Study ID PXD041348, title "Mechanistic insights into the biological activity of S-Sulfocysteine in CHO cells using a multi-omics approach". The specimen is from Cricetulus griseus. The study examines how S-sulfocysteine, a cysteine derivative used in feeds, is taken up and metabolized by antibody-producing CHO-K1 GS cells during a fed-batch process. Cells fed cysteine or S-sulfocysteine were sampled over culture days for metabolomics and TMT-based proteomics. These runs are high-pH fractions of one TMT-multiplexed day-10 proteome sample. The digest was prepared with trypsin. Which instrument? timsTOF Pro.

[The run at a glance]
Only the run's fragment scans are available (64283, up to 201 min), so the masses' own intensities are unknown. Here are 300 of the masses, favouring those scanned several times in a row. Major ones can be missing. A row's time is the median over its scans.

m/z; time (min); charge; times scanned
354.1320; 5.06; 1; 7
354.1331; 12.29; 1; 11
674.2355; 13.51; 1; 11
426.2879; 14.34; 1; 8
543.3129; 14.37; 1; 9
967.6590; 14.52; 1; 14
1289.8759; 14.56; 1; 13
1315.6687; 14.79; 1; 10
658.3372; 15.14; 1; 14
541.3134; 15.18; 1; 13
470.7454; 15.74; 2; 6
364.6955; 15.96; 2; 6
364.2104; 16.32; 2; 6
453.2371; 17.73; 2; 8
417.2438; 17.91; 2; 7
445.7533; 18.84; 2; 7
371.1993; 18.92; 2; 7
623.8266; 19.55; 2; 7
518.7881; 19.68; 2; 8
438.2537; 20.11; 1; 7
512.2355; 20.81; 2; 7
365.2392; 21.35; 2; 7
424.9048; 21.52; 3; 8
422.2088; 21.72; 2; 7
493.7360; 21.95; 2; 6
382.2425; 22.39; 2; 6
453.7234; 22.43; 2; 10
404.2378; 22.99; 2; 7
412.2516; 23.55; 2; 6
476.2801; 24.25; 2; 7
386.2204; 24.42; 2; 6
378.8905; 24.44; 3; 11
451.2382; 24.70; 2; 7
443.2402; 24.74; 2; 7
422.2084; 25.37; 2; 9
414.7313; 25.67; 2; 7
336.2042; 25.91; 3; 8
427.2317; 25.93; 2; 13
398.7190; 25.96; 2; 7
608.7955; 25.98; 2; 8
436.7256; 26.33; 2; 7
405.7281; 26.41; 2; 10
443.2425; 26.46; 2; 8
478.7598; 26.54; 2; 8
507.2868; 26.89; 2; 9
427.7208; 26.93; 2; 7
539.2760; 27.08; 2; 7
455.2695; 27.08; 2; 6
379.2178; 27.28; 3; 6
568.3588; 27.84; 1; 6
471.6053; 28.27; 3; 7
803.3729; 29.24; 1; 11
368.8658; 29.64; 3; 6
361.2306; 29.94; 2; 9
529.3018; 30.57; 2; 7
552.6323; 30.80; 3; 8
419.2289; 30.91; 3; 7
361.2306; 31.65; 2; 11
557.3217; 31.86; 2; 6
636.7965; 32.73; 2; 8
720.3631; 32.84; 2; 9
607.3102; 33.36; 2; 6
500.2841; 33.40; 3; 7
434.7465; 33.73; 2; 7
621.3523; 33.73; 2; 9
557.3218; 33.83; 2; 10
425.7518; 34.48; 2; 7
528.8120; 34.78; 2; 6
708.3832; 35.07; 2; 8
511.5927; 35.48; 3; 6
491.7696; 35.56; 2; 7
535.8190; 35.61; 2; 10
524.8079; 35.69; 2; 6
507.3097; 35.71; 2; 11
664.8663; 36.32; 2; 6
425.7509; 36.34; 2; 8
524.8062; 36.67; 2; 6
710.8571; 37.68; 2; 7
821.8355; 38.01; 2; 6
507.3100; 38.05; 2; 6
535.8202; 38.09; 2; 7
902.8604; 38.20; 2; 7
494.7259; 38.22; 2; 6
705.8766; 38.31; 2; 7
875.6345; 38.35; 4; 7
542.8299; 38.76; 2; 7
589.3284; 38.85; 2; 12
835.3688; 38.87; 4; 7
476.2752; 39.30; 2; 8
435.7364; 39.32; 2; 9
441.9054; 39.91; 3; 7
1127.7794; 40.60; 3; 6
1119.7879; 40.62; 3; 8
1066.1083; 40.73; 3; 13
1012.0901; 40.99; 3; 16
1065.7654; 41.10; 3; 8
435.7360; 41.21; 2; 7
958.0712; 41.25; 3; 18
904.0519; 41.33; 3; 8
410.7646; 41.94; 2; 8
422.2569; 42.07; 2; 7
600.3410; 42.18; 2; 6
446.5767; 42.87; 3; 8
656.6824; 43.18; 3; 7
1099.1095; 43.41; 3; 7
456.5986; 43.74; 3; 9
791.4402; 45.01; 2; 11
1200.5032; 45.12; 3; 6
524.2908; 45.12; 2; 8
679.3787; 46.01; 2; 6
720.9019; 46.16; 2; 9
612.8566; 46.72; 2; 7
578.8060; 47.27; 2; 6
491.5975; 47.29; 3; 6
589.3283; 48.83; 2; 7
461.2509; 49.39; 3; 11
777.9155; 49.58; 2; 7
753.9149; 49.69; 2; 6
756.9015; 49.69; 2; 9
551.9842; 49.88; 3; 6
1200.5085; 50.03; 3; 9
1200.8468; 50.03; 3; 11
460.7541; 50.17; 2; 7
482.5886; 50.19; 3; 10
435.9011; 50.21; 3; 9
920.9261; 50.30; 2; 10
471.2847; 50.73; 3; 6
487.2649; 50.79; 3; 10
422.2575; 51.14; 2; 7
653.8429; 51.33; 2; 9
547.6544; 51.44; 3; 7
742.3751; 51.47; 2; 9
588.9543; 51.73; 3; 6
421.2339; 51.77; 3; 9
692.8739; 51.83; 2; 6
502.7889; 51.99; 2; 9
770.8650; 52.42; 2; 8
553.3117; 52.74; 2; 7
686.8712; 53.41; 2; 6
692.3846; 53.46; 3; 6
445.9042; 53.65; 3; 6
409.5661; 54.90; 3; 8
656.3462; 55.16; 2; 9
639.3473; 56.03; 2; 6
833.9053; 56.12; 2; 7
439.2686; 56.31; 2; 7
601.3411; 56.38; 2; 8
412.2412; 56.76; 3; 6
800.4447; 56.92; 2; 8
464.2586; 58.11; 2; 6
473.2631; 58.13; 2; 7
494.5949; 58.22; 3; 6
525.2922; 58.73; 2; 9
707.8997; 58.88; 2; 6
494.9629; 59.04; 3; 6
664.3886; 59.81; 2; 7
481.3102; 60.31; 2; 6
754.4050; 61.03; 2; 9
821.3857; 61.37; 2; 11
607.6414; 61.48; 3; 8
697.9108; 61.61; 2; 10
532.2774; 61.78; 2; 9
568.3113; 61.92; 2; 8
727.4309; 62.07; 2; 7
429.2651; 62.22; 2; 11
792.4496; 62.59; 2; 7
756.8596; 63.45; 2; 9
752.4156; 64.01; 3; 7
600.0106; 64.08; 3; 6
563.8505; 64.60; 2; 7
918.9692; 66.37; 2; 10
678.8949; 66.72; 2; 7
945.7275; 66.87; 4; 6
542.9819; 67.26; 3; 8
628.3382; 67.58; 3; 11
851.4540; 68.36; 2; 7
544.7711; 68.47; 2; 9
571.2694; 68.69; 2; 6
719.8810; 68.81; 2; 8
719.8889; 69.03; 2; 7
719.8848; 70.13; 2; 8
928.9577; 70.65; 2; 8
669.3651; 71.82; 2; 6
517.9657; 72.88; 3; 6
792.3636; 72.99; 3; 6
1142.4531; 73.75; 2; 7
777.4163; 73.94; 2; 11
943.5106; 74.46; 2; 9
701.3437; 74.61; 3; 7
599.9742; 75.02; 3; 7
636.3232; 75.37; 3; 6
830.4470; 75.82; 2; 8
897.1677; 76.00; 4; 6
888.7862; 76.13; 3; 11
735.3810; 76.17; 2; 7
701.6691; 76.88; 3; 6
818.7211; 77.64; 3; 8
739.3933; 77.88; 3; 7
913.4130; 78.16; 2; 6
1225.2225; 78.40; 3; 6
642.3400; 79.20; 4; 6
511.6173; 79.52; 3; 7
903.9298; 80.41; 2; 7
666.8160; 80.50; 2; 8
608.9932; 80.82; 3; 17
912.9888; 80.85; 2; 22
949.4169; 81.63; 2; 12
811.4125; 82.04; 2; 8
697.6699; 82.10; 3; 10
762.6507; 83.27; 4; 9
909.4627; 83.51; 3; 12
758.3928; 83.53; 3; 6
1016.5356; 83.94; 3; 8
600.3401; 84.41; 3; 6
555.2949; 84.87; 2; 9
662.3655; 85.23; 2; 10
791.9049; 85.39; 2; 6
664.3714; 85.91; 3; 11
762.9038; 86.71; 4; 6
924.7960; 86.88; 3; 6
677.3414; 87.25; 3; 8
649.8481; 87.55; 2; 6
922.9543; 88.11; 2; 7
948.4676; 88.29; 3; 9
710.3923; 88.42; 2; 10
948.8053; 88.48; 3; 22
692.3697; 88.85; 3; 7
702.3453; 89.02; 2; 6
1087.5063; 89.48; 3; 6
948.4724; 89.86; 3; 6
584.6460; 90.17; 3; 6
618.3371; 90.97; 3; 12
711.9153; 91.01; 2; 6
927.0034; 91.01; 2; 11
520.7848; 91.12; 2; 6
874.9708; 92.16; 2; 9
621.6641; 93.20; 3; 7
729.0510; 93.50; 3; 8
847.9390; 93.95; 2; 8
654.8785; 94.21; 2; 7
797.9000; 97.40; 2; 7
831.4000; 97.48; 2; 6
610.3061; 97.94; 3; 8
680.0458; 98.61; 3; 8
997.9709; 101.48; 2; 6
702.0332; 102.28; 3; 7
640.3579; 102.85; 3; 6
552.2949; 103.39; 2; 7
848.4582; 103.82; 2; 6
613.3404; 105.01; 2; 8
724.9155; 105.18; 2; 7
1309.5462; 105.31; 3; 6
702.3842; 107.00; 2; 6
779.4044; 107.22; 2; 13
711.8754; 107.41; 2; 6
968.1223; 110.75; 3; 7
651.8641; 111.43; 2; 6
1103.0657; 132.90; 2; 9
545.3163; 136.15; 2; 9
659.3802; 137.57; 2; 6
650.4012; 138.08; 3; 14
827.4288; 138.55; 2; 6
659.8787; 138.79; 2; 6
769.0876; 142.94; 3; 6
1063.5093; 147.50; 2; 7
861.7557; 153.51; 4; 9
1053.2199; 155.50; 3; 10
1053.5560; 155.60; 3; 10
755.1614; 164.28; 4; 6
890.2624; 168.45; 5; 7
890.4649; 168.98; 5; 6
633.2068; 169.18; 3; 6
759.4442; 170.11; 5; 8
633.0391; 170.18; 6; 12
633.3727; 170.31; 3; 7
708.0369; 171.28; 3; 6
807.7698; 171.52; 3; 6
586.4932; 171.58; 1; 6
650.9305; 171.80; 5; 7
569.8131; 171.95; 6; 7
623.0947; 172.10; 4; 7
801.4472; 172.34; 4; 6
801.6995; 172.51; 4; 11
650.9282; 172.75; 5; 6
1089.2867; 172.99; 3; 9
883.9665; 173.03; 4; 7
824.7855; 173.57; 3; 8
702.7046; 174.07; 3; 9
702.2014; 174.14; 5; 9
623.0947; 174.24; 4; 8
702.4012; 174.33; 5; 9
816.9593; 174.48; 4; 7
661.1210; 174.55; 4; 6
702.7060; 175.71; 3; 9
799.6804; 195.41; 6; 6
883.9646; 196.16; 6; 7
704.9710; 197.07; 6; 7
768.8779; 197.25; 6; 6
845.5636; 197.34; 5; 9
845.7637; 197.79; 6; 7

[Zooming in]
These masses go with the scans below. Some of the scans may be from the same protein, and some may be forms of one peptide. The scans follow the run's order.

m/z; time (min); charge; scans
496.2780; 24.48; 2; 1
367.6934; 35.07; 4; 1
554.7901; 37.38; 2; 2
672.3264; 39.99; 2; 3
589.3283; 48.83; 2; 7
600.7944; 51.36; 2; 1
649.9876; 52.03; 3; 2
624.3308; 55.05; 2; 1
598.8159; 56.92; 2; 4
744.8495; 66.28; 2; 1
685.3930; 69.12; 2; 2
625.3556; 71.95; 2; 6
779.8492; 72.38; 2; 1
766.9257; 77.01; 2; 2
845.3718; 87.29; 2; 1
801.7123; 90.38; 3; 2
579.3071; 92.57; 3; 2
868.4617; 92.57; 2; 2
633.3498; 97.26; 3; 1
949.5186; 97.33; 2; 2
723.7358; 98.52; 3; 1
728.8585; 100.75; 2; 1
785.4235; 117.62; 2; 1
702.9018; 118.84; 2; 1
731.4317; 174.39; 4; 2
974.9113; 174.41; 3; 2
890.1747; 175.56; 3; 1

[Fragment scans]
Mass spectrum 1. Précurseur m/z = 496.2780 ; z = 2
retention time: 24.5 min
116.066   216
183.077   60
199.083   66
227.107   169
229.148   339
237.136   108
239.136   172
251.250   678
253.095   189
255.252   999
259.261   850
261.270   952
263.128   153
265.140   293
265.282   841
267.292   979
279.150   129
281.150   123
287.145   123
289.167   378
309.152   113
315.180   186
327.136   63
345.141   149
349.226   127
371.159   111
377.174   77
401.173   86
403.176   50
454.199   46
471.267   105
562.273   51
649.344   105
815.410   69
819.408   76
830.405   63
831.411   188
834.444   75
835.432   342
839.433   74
What it could be:
- (tmtpro)-SEAGAPR: 0.50
Fragment annotation:
y5 471.267
b4 649.344

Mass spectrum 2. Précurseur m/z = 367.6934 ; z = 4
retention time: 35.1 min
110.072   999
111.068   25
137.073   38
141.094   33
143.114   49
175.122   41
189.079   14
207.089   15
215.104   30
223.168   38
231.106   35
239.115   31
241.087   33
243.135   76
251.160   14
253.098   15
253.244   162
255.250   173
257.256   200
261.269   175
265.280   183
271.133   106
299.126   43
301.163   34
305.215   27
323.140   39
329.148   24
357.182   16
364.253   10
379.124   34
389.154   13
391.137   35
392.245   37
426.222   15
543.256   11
What it could be:
- (tmtpro)-SHGIDLDHNR: 0.85
Fragment annotation:
imm. H 110.072
y1 175.122
whole tag 305.215
a1 364.253
b1 392.245
y3 426.222

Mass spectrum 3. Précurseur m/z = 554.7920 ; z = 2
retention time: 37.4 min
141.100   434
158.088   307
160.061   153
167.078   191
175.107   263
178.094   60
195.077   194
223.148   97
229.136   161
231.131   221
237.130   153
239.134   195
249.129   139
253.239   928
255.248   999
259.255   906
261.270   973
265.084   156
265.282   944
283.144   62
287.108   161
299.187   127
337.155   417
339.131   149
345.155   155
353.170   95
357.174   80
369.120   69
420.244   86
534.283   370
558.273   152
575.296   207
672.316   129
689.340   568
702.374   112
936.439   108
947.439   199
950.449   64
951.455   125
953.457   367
What it could be:
- (tmtpro)-DNPAMTR: 0.90
Fragment annotation:
b1 420.244
b2 534.283
y5-NH3 558.273
y5 575.296
y6-NH3 672.316
y6 689.340
b4 702.374

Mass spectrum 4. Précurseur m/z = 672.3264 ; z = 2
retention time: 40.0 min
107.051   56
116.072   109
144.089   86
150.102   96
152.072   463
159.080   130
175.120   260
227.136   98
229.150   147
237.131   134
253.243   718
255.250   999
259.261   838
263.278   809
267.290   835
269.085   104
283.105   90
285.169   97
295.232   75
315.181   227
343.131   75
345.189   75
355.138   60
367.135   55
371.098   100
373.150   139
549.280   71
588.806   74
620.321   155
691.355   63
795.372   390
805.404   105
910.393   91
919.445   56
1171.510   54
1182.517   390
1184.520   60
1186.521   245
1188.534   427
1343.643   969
What it could be:
- (tmtpro)-EDAAEDYAR: 0.70
Fragment annotation:
y1 175.120
b2 549.280
b3 620.321
b4 691.355
y7 795.372
y8 910.393
parent 1343.643

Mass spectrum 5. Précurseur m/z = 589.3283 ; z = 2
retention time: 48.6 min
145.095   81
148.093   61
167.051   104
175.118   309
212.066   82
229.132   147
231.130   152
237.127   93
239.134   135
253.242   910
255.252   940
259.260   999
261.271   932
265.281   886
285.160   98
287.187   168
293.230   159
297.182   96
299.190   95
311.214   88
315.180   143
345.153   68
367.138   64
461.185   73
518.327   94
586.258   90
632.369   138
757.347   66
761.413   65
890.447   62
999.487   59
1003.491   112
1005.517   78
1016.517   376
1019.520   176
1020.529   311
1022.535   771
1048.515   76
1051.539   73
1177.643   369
What it could be:
- (tmtpro)-VNNEEIR: 0.90
Fragment annotation:
y1 175.118
b2 518.327
b3 632.369
y6-NH3 757.347
b4 761.413
b5 890.447
parent 1177.643

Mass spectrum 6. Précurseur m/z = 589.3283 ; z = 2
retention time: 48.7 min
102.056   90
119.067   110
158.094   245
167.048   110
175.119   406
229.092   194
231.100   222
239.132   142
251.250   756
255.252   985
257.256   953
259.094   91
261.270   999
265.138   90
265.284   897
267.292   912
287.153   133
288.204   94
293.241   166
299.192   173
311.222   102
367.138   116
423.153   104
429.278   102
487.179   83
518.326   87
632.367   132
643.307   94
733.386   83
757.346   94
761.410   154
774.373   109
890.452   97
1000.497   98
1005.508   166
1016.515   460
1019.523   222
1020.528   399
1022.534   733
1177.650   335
The same precursor as scan 5 and at about the same time. Shared peaks include scan 5's b2, b3, b4, b5 and y1.
What it could be:
- (tmtpro)-VNNEEIR: 0.90
Fragment annotation:
imm. E 102.056
y1-NH3 158.094
y1 175.119
y2 288.204
b2 518.326
b3 632.367
y5-NH3 643.307
y6-NH3 757.346
b4 761.410
y6 774.373
b5 890.452
parent 1177.650

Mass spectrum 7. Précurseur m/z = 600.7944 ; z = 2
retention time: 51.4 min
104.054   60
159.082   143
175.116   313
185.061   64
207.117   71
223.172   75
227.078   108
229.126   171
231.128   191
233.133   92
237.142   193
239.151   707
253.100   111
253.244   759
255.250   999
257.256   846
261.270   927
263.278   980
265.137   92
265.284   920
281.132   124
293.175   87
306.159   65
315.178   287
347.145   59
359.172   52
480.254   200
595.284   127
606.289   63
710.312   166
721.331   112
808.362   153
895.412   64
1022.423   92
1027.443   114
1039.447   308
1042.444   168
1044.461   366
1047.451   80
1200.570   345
What it could be:
- (tmtpro)-ADDDSFAR: 0.90
Fragment annotation:
y1 175.116
y2-NH3 229.126
y6-NH3^2 347.145
y4 480.254
y5 595.284
y6 710.312
b4 721.331
b5 808.362

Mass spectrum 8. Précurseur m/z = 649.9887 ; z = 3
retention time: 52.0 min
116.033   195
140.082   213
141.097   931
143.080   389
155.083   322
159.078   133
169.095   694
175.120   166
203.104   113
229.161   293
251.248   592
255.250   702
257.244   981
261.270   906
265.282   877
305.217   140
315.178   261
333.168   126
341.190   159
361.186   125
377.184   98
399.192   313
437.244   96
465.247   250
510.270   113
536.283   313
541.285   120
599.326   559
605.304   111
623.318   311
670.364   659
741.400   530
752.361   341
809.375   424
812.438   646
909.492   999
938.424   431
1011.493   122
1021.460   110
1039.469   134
What it could be:
- (tmtpro)-C(cam)ASEGETPAAAGAAQPR: 0.99
Fragment annotation:
int(AA) 143.080
int(AS) 159.078
y1 175.120
whole tag 305.217
b1 465.247
b2 536.283
y6 599.326
b3-H2O 605.304
b3 623.318
y7 670.364
y8 741.400
b4 752.361
b5 809.375
y9 812.438
y10 909.492
b6 938.424
b7-H2O 1021.460
b7 1039.469

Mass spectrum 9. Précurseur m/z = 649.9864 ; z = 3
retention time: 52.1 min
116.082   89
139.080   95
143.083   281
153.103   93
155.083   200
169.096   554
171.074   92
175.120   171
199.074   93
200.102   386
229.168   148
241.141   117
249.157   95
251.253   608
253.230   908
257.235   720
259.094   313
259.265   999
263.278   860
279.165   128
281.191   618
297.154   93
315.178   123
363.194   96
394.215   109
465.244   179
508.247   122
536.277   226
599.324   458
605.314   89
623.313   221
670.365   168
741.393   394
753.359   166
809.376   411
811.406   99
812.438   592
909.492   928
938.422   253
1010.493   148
Same precursor as scan 8 and at about the same time. Shared peaks include scan 8's b5, b6, y1, y6, y7, y8, y9 and y10.
What it could be:
- (tmtpro)-C(cam)ASEGETPAAAGAAQPR: 0.99
Fragment annotation:
y1 175.120
int(AAG) 200.102
int(AQP) 297.154
b1 465.244
b2 536.277
y6 599.324
b3-H2O 605.314
b3 623.313
y7 670.365
y8 741.393
b5 809.376
y9 812.438
y10 909.492
b6 938.422

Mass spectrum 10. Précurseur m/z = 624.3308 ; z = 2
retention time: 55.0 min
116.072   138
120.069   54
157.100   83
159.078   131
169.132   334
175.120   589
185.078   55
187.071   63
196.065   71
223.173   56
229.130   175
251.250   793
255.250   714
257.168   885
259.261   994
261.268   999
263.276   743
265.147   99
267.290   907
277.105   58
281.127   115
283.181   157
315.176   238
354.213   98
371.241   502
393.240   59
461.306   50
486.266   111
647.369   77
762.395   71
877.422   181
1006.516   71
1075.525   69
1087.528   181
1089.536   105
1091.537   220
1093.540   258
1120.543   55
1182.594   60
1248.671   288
What it could be:
- (tmtpro)-GVGEDDPVR: 0.99
Fragment annotation:
y1 175.120
y3-NH3 354.213
y3 371.241
b2 461.306
y4 486.266
b4 647.369
b5 762.395
b6 877.422

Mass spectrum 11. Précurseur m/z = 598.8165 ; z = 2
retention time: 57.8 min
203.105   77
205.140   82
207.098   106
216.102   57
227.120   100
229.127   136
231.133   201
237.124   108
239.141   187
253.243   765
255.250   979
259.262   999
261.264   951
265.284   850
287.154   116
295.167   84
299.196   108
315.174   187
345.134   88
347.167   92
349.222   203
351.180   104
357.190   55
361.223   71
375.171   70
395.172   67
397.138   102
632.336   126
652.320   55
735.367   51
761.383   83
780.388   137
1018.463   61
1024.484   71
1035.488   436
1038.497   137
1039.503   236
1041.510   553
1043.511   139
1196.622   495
What it could be:
- (tmtpro)-MESQLER: 0.90
Fragment annotation:
y5 632.336
b3 652.320
y6 761.383
b4 780.388
parent 1196.622

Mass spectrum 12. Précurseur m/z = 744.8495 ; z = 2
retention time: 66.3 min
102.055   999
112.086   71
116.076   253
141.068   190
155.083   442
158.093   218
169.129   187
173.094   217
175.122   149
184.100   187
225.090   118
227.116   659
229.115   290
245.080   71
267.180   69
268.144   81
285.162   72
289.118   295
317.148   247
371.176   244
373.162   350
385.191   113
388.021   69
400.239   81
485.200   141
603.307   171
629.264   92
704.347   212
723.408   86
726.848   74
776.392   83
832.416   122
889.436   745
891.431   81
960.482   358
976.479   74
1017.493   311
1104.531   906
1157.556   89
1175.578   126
What it could be:
- (ac)-AEAASGAGGATLEGER: 0.99
Fragment annotation:
imm. E 102.055
imm. R-NH3 112.086
y1-NH3 158.093
y1 175.122
b2-H2O 225.090
y5 603.307
y6 704.347
y8 832.416
y9 889.436
y10 960.482
y11 1017.493
y12 1104.531
y13-H2O 1157.556
y13 1175.578

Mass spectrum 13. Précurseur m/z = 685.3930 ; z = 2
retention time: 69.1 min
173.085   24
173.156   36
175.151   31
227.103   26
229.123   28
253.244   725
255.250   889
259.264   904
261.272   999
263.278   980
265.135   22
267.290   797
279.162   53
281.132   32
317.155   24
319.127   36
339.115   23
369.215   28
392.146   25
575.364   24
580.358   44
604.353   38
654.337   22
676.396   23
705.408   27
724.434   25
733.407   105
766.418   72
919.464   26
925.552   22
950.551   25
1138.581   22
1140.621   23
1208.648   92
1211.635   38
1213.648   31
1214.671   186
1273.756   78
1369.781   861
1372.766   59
What it could be:
- (tmtpro)-DALEGEK(tmtpro): 0.90
Fragment annotation:
y2 580.358
b3 604.353
parent-H2O^2 676.396
a4 705.408
b4 733.407
y4 766.418
b6 919.464
y6 950.551
parent 1369.781

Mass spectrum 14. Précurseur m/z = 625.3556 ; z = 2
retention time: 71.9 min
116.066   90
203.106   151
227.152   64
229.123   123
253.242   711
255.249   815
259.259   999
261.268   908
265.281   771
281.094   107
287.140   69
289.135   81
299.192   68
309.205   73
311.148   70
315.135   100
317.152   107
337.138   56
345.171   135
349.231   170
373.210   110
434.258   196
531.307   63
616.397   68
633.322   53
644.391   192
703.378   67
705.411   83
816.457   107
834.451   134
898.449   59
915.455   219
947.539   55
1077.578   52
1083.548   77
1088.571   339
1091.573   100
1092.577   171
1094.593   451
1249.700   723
What it could be:
- (tmtpro)-ELTGELQR: 0.90
Fragment annotation:
b1 434.258
y6 703.378
b4 705.411
y7 816.457
b5 834.451
b6 947.539

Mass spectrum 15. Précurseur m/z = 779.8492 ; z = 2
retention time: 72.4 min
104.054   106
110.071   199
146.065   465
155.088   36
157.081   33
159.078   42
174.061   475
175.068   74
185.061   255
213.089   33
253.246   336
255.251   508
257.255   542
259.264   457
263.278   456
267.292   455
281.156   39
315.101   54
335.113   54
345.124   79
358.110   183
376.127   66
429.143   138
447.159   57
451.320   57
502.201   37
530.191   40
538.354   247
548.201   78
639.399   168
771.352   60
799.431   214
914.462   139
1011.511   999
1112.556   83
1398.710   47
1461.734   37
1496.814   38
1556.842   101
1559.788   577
What it could be:
- (ac)-MDSATPDC(cam)TSK(tmtpro): 0.90
Fragment annotation:
imm. M 104.054
a1 146.065
int(SA) 159.078
b1 174.061
int(PD) 213.089
b3-H2O 358.110
b4-H2O 429.143
b4 447.159
y1 451.320
b5-H2O 530.191
y2 538.354
b5 548.201
y3 639.399
parent-NH3^2 771.352
y4 799.431
y5 914.462
y6 1011.511
y7 1112.556

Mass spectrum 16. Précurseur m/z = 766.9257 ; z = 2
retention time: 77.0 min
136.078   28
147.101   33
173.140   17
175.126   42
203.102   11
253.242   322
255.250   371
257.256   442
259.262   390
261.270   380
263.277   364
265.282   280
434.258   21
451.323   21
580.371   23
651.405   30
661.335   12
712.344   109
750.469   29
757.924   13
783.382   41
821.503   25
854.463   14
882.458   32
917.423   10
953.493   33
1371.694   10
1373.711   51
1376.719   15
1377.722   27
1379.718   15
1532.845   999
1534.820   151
What it could be:
- (tmtpro)-EYDAVAEK(tmtpro): 0.90
Fragment annotation:
imm. Y 136.078
b1 434.258
y1 451.323
y2 580.371
y3 651.405
b3 712.344
y4 750.469
parent-H2O^2 757.924
b4 783.382
y5 821.503
a5 854.463
b5 882.458
b6 953.493
parent 1532.845

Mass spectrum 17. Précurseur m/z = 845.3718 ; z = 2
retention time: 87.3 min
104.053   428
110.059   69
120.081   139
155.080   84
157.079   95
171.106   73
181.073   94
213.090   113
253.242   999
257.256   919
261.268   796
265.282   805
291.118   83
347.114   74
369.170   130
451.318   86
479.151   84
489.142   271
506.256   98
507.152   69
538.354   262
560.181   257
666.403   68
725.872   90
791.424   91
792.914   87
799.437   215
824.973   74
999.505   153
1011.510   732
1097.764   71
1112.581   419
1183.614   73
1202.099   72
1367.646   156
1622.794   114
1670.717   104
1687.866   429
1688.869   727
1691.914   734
Compared with scan 15, this peptide measures about 131.05 Da heavier. The peaks in common include scan 15's y1, y2, y4 and y6.
What it could be:
- (ac)-MMDSATPDC(cam)TSK(tmtpro): 0.90
Fragment annotation:
imm. M 104.053
y1 451.318
b4-H2O 489.142
y6^2 506.256
b4 507.152
y2 538.354
b5-H2O 560.181
y4 799.437
y6 1011.510
y8 1183.614
y10-H2O 1367.646

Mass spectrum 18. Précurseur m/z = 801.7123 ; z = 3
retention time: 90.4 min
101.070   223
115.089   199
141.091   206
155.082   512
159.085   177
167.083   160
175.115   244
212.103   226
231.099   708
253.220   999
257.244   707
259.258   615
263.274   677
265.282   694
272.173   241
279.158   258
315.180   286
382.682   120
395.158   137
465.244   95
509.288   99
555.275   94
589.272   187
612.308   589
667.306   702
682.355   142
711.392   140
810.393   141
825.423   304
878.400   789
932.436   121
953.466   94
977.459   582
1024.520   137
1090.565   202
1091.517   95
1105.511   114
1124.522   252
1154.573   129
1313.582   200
What it could be:
- (tmtpro)-C(cam)SDPNVIC(cam)EAQNVGPGEPR: 0.99
Fragment annotation:
imm. Q 101.070
int(GPG) 212.103
y2 272.173
b1 465.244
y6 612.308
b3 667.306
y7 711.392
y8 825.423
b5 878.400
y9 953.466
b6 977.459
y10 1024.520
b7 1090.565
y12 1313.582

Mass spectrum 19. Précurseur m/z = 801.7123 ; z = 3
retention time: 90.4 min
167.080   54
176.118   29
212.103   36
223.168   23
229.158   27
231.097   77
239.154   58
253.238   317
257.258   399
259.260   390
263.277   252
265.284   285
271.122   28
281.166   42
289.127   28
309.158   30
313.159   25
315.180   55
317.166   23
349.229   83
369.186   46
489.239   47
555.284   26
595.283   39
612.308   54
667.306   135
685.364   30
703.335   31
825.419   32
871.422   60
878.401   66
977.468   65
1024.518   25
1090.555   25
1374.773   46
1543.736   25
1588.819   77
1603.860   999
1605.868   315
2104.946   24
Same precursor as scan 18 and at about the same time. Shared peaks include scan 18's b3, b5, b6, b7, y6, y8 and y10.
What it could be:
- (tmtpro)-C(cam)SDPNVIC(cam)EAQNVGPGEPR: 0.90
Fragment annotation:
y5 555.284
y6-NH3 595.283
y6 612.308
b3 667.306
y8 825.419
b5 878.401
b6 977.468
y10 1024.518
b7 1090.555

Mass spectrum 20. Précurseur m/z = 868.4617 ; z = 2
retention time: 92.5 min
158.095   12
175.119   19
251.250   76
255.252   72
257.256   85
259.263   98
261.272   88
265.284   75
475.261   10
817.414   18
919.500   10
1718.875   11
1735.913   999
What it could be:
- (tmtpro)-DTLVADNLDQATR: 0.90
Fragment annotation:
y1-NH3 158.095
y1 175.119
y4 475.261
y7 817.414
b6 919.500
parent 1735.913

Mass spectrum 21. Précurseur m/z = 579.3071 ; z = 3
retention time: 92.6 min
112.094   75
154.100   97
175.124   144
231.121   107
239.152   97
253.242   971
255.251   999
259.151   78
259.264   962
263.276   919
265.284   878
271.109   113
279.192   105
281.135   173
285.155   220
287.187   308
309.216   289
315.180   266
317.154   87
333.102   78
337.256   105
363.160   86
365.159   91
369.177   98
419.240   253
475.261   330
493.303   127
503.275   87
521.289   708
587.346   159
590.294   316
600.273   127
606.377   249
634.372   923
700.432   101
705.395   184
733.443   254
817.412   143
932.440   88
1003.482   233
What it could be:
- (tmtpro)-DTLVADNLDQATR: 0.99
Fragment annotation:
y4 475.261
b2-H2O 503.275
b2 521.289
y5 590.294
a3 606.377
b3 634.372
b4 733.443
y7 817.412
y8 932.440
y9 1003.482

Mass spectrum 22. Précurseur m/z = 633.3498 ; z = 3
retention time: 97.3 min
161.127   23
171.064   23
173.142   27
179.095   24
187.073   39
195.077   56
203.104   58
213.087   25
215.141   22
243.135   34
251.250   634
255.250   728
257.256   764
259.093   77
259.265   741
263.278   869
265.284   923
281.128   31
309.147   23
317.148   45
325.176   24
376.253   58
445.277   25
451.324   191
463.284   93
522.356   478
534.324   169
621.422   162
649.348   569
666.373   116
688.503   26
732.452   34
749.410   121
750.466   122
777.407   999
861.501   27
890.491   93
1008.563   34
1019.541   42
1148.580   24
What it could be:
- (tmtpro)-ASADQIEEEVAK(tmtpro): 0.99
Fragment annotation:
b1 376.253
b2-H2O 445.277
y1 451.324
b2 463.284
y2 522.356
b3 534.324
y3 621.422
b4 649.348
y4-H2O 732.452
a5 749.410
y4 750.466
b5 777.407
y5-H2O 861.501
b6 890.491
y6 1008.563
b7 1019.541
b8 1148.580

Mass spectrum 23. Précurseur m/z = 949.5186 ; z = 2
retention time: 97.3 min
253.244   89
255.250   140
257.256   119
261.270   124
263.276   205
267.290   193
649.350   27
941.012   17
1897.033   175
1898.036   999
What it could be:
- (tmtpro)-ASADQIEEEVAK(tmtpro): 0.60
Fragment annotation:
b4 649.350
parent-NH3^2 941.012
parent 1898.036

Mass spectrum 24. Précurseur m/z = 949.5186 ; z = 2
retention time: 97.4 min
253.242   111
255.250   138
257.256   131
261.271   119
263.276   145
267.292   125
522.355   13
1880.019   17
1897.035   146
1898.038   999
What it could be:
- (tmtpro)-ASADQIEEEVAK(tmtpro): 0.60
Fragment annotation:
y2 522.355
parent 1898.038

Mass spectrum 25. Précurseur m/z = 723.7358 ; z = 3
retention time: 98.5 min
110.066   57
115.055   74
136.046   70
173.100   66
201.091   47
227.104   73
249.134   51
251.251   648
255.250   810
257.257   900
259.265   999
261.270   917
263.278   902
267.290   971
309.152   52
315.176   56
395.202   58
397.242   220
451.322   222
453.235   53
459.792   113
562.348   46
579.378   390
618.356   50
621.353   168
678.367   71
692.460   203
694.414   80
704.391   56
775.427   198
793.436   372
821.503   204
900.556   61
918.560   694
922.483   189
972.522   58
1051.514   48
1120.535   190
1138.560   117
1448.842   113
What it could be:
- (tmtpro)-TTNTAEESLPEIQK(tmtpro): 0.99
Fragment annotation:
y1 451.322
y2-NH3 562.348
y2 579.378
b3 621.353
y3 692.460
b4-H2O 704.391
b5-H2O 775.427
b5 793.436
y4 821.503
y5-H2O 900.556
y5 918.560
b6 922.483
b7 1051.514
b8-H2O 1120.535
b8 1138.560

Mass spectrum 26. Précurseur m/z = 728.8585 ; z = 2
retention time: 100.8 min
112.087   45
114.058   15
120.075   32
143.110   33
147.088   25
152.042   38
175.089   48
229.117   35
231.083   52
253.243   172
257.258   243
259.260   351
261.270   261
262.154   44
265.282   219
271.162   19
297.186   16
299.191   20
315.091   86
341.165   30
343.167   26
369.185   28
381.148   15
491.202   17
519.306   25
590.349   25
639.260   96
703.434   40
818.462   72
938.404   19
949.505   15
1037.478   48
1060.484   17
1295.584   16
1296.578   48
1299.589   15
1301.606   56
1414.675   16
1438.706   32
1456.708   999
What it could be:
- (tmtpro)-DVAIDMMDSR: 0.90
Fragment annotation:
imm. R-NH3 112.087
y2 262.154
b2 519.306
b3 590.349
y5 639.260
b4 703.434
b5 818.462
y8 938.404
b6 949.505
y9 1037.478
parent 1456.708

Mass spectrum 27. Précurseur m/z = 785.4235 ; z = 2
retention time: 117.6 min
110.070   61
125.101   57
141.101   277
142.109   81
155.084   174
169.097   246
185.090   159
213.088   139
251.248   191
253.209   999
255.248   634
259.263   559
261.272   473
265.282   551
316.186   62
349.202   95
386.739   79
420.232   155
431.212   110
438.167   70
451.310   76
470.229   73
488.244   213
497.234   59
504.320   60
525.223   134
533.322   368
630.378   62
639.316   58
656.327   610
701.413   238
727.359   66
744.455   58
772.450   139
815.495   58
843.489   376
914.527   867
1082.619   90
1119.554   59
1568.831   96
What it could be:
- (tmtpro)-DLPAAAAPAGPDSL: 0.99
Fragment annotation:
y4 431.212
y5-H2O 470.229
y5 488.244
b2 533.322
b3 630.378
y7 656.327
b4 701.413
y8 727.359
a5 744.455
b5 772.450
a6 815.495
b6 843.489
b7 914.527
b9 1082.619

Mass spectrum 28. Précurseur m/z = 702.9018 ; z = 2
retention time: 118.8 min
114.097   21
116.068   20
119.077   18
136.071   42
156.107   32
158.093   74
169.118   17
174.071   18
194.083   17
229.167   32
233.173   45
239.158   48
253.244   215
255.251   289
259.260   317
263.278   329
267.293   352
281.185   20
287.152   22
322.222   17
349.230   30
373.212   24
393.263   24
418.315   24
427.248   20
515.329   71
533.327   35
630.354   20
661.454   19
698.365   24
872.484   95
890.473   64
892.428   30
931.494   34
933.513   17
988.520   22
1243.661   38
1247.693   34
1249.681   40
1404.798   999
What it could be:
- (tmtpro)-LDLEDVQLR: 0.90
Fragment annotation:
y1-NH3 158.093
y4 515.329
b2 533.327
y5 630.354
y7 872.484
b5 890.473
parent 1404.798

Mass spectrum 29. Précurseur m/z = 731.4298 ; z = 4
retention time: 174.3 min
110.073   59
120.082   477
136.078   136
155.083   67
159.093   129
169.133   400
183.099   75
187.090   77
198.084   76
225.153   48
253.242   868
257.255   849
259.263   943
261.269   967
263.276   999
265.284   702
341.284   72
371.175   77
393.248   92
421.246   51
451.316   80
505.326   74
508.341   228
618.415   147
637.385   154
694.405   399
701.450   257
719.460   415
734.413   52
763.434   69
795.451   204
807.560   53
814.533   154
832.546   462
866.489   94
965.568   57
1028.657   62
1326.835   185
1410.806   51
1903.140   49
What it could be:
- (tmtpro)-VTLTLPVLNAAQSVVFVATGEGK(tmtpro): 0.99
Fragment annotation:
imm. F 120.082
y1 451.316
b2 505.326
y2 508.341
b3 618.415
y3 637.385
y4 694.405
b4-H2O 701.450
b4 719.460
y12^2 763.434
y5 795.451
b5-H2O 814.533
b5 832.546
y6 866.489
y7 965.568
b7 1028.657
b10 1326.835

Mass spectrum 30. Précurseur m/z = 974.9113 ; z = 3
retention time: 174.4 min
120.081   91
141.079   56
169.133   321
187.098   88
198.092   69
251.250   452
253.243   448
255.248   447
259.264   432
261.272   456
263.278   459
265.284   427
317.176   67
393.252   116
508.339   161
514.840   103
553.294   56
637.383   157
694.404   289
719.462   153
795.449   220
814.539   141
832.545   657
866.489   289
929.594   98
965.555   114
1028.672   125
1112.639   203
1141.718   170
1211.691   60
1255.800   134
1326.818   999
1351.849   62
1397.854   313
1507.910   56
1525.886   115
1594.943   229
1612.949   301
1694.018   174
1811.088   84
The same neutral mass as scan 29, in a different charge state and at about the same time. The peaks in common include that scan's b7, b10, y2, y3, y4, y5, y6 and y7.
What it could be:
- (tmtpro)-VTLTLPVLNAAQSVVFVATGEGK(tmtpro): 0.99
Fragment annotation:
imm. F 120.081
y2 508.339
y3 637.383
y4 694.404
b4 719.462
y5 795.449
b5-H2O 814.539
b5 832.545
y6 866.489
b6 929.594
y7 965.555
b7 1028.672
y9 1211.691
b9 1255.800
b10 1326.818
b11 1397.854
b12-H2O 1507.910
b13-H2O 1594.943
b13 1612.949
b14-H2O 1694.018
b15 1811.088

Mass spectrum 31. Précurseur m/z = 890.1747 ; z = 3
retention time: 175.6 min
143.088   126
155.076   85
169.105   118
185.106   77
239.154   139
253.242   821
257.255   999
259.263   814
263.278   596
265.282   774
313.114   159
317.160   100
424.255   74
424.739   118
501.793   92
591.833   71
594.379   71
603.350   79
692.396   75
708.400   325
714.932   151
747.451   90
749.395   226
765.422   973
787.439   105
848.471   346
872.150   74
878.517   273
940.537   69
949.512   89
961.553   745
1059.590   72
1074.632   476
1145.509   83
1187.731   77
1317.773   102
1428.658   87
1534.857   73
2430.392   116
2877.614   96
What it could be:
- (tmtpro)-DVTEVLILQLFSQIGPC(cam)K(tmtpro): 0.90
Fragment annotation:
y3 708.400
b4 749.395
y4 765.422
b5 848.471
y5 878.517
b6 961.553
b7 1074.632
b8 1187.731

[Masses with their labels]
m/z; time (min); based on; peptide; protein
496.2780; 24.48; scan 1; (tmtpro)-SEAGAPR (only a guess); Smc4, if the peptide is right
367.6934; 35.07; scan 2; (tmtpro)-SHGIDLDHNR; Smc4
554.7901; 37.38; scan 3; (tmtpro)-DNPAMTR; Hars1
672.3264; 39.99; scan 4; (tmtpro)-EDAAEDYAR (uncertain); Pgls, if the peptide is right
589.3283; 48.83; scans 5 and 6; (tmtpro)-VNNEEIR; Smc4
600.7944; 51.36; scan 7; (tmtpro)-ADDDSFAR; B3galt6
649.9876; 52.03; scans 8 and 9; (tmtpro)-C(cam)ASEGETPAAAGAAQPR; B3galt6
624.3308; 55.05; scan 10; (tmtpro)-GVGEDDPVR; Inhibitor of Bruton tyrosine kinase (A0A9J7FRT4)
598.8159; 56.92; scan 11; (tmtpro)-MESQLER; Smc4
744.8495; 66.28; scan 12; (ac)-AEAASGAGGATLEGER; Anoctamin (A0A8C2LZ83)
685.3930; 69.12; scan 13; (tmtpro)-DALEGEK(tmtpro); Smc4
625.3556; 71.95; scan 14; (tmtpro)-ELTGELQR; E3 ubiquitin-protein ligase TRIM32 (A0A061IJ51)
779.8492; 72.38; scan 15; (ac)-MDSATPDC(cam)TSK(tmtpro); Inhibitor of Bruton tyrosine kinase (A0A9J7FRT4)
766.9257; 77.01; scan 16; (tmtpro)-EYDAVAEK(tmtpro); Smc4
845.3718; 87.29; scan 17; (ac)-MMDSATPDC(cam)TSK(tmtpro); Inhibitor of Bruton tyrosine kinase (A0A9J7FRT4)
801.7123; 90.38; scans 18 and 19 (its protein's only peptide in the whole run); (tmtpro)-C(cam)SDPNVIC(cam)EAQNVGPGEPR; Nephrocystin-4 isoform X11 (A0A9J7K479) (rests on one peptide)
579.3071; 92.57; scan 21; (tmtpro)-DTLVADNLDQATR; Smc4
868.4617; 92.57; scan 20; (tmtpro)-DTLVADNLDQATR; Smc4
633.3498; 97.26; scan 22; (tmtpro)-ASADQIEEEVAK(tmtpro); Hars1
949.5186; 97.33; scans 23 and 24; (tmtpro)-ASADQIEEEVAK(tmtpro) (uncertain); Hars1, if the peptide is right
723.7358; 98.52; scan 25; (tmtpro)-TTNTAEESLPEIQK(tmtpro); Smc4
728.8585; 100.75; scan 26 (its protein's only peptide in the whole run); (tmtpro)-DVAIDMMDSR; Stx5 (rests on one peptide)
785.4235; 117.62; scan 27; (tmtpro)-DLPAAAAPAGPDSL; Pgls
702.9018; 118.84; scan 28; (tmtpro)-LDLEDVQLR; Smc4
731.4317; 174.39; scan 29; (tmtpro)-VTLTLPVLNAAQSVVFVATGEGK(tmtpro); Pgls
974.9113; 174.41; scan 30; (tmtpro)-VTLTLPVLNAAQSVVFVATGEGK(tmtpro); Pgls
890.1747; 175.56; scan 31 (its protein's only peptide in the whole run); (tmtpro)-DVTEVLILQLFSQIGPC(cam)K(tmtpro); Tial1 (rests on one peptide)

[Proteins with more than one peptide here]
- Scans 2, 5, 6, 11, 13, 16, 20, 21, 25 and 28: 8 peptides of Structural maintenance of chromosomes protein (Smc4, A0A8C2MZE3). These scans cover residues 213-222, 294-300, 391-399, 697-703, 712-724, 777-783, 867-874 and 973-986 of its 1286 residues. Scan 1 may belong here too.
- Scans 3 and 22: 2 peptides of Histidine--tRNA ligase, cytoplasmic (Hars1, A0A8C2LIL4). These scans cover residues 26-37 and 159-165 of its 509 residues. Scans 23 and 24 may belong here too.
- Scans 7, 8 and 9: 2 peptides of Hexosyltransferase (B3galt6, A0A061IHN4). These scans cover residues 32-48 and 151-158 of its 325 residues.
- Scans 10, 15 and 17: 3 peptides of Inhibitor of Bruton tyrosine kinase (LOC100751546, A0A9J7FRT4). These scans cover residues 1-12 and 712-720 of its 1356 residues.
- Scans 27, 29 and 30: 2 peptides of 6-phosphogluconolactonase (Pgls, A0A3L7IEA9). These scans cover residues 57-70 and 186-208 of its 257 residues. Scan 4 may belong here too.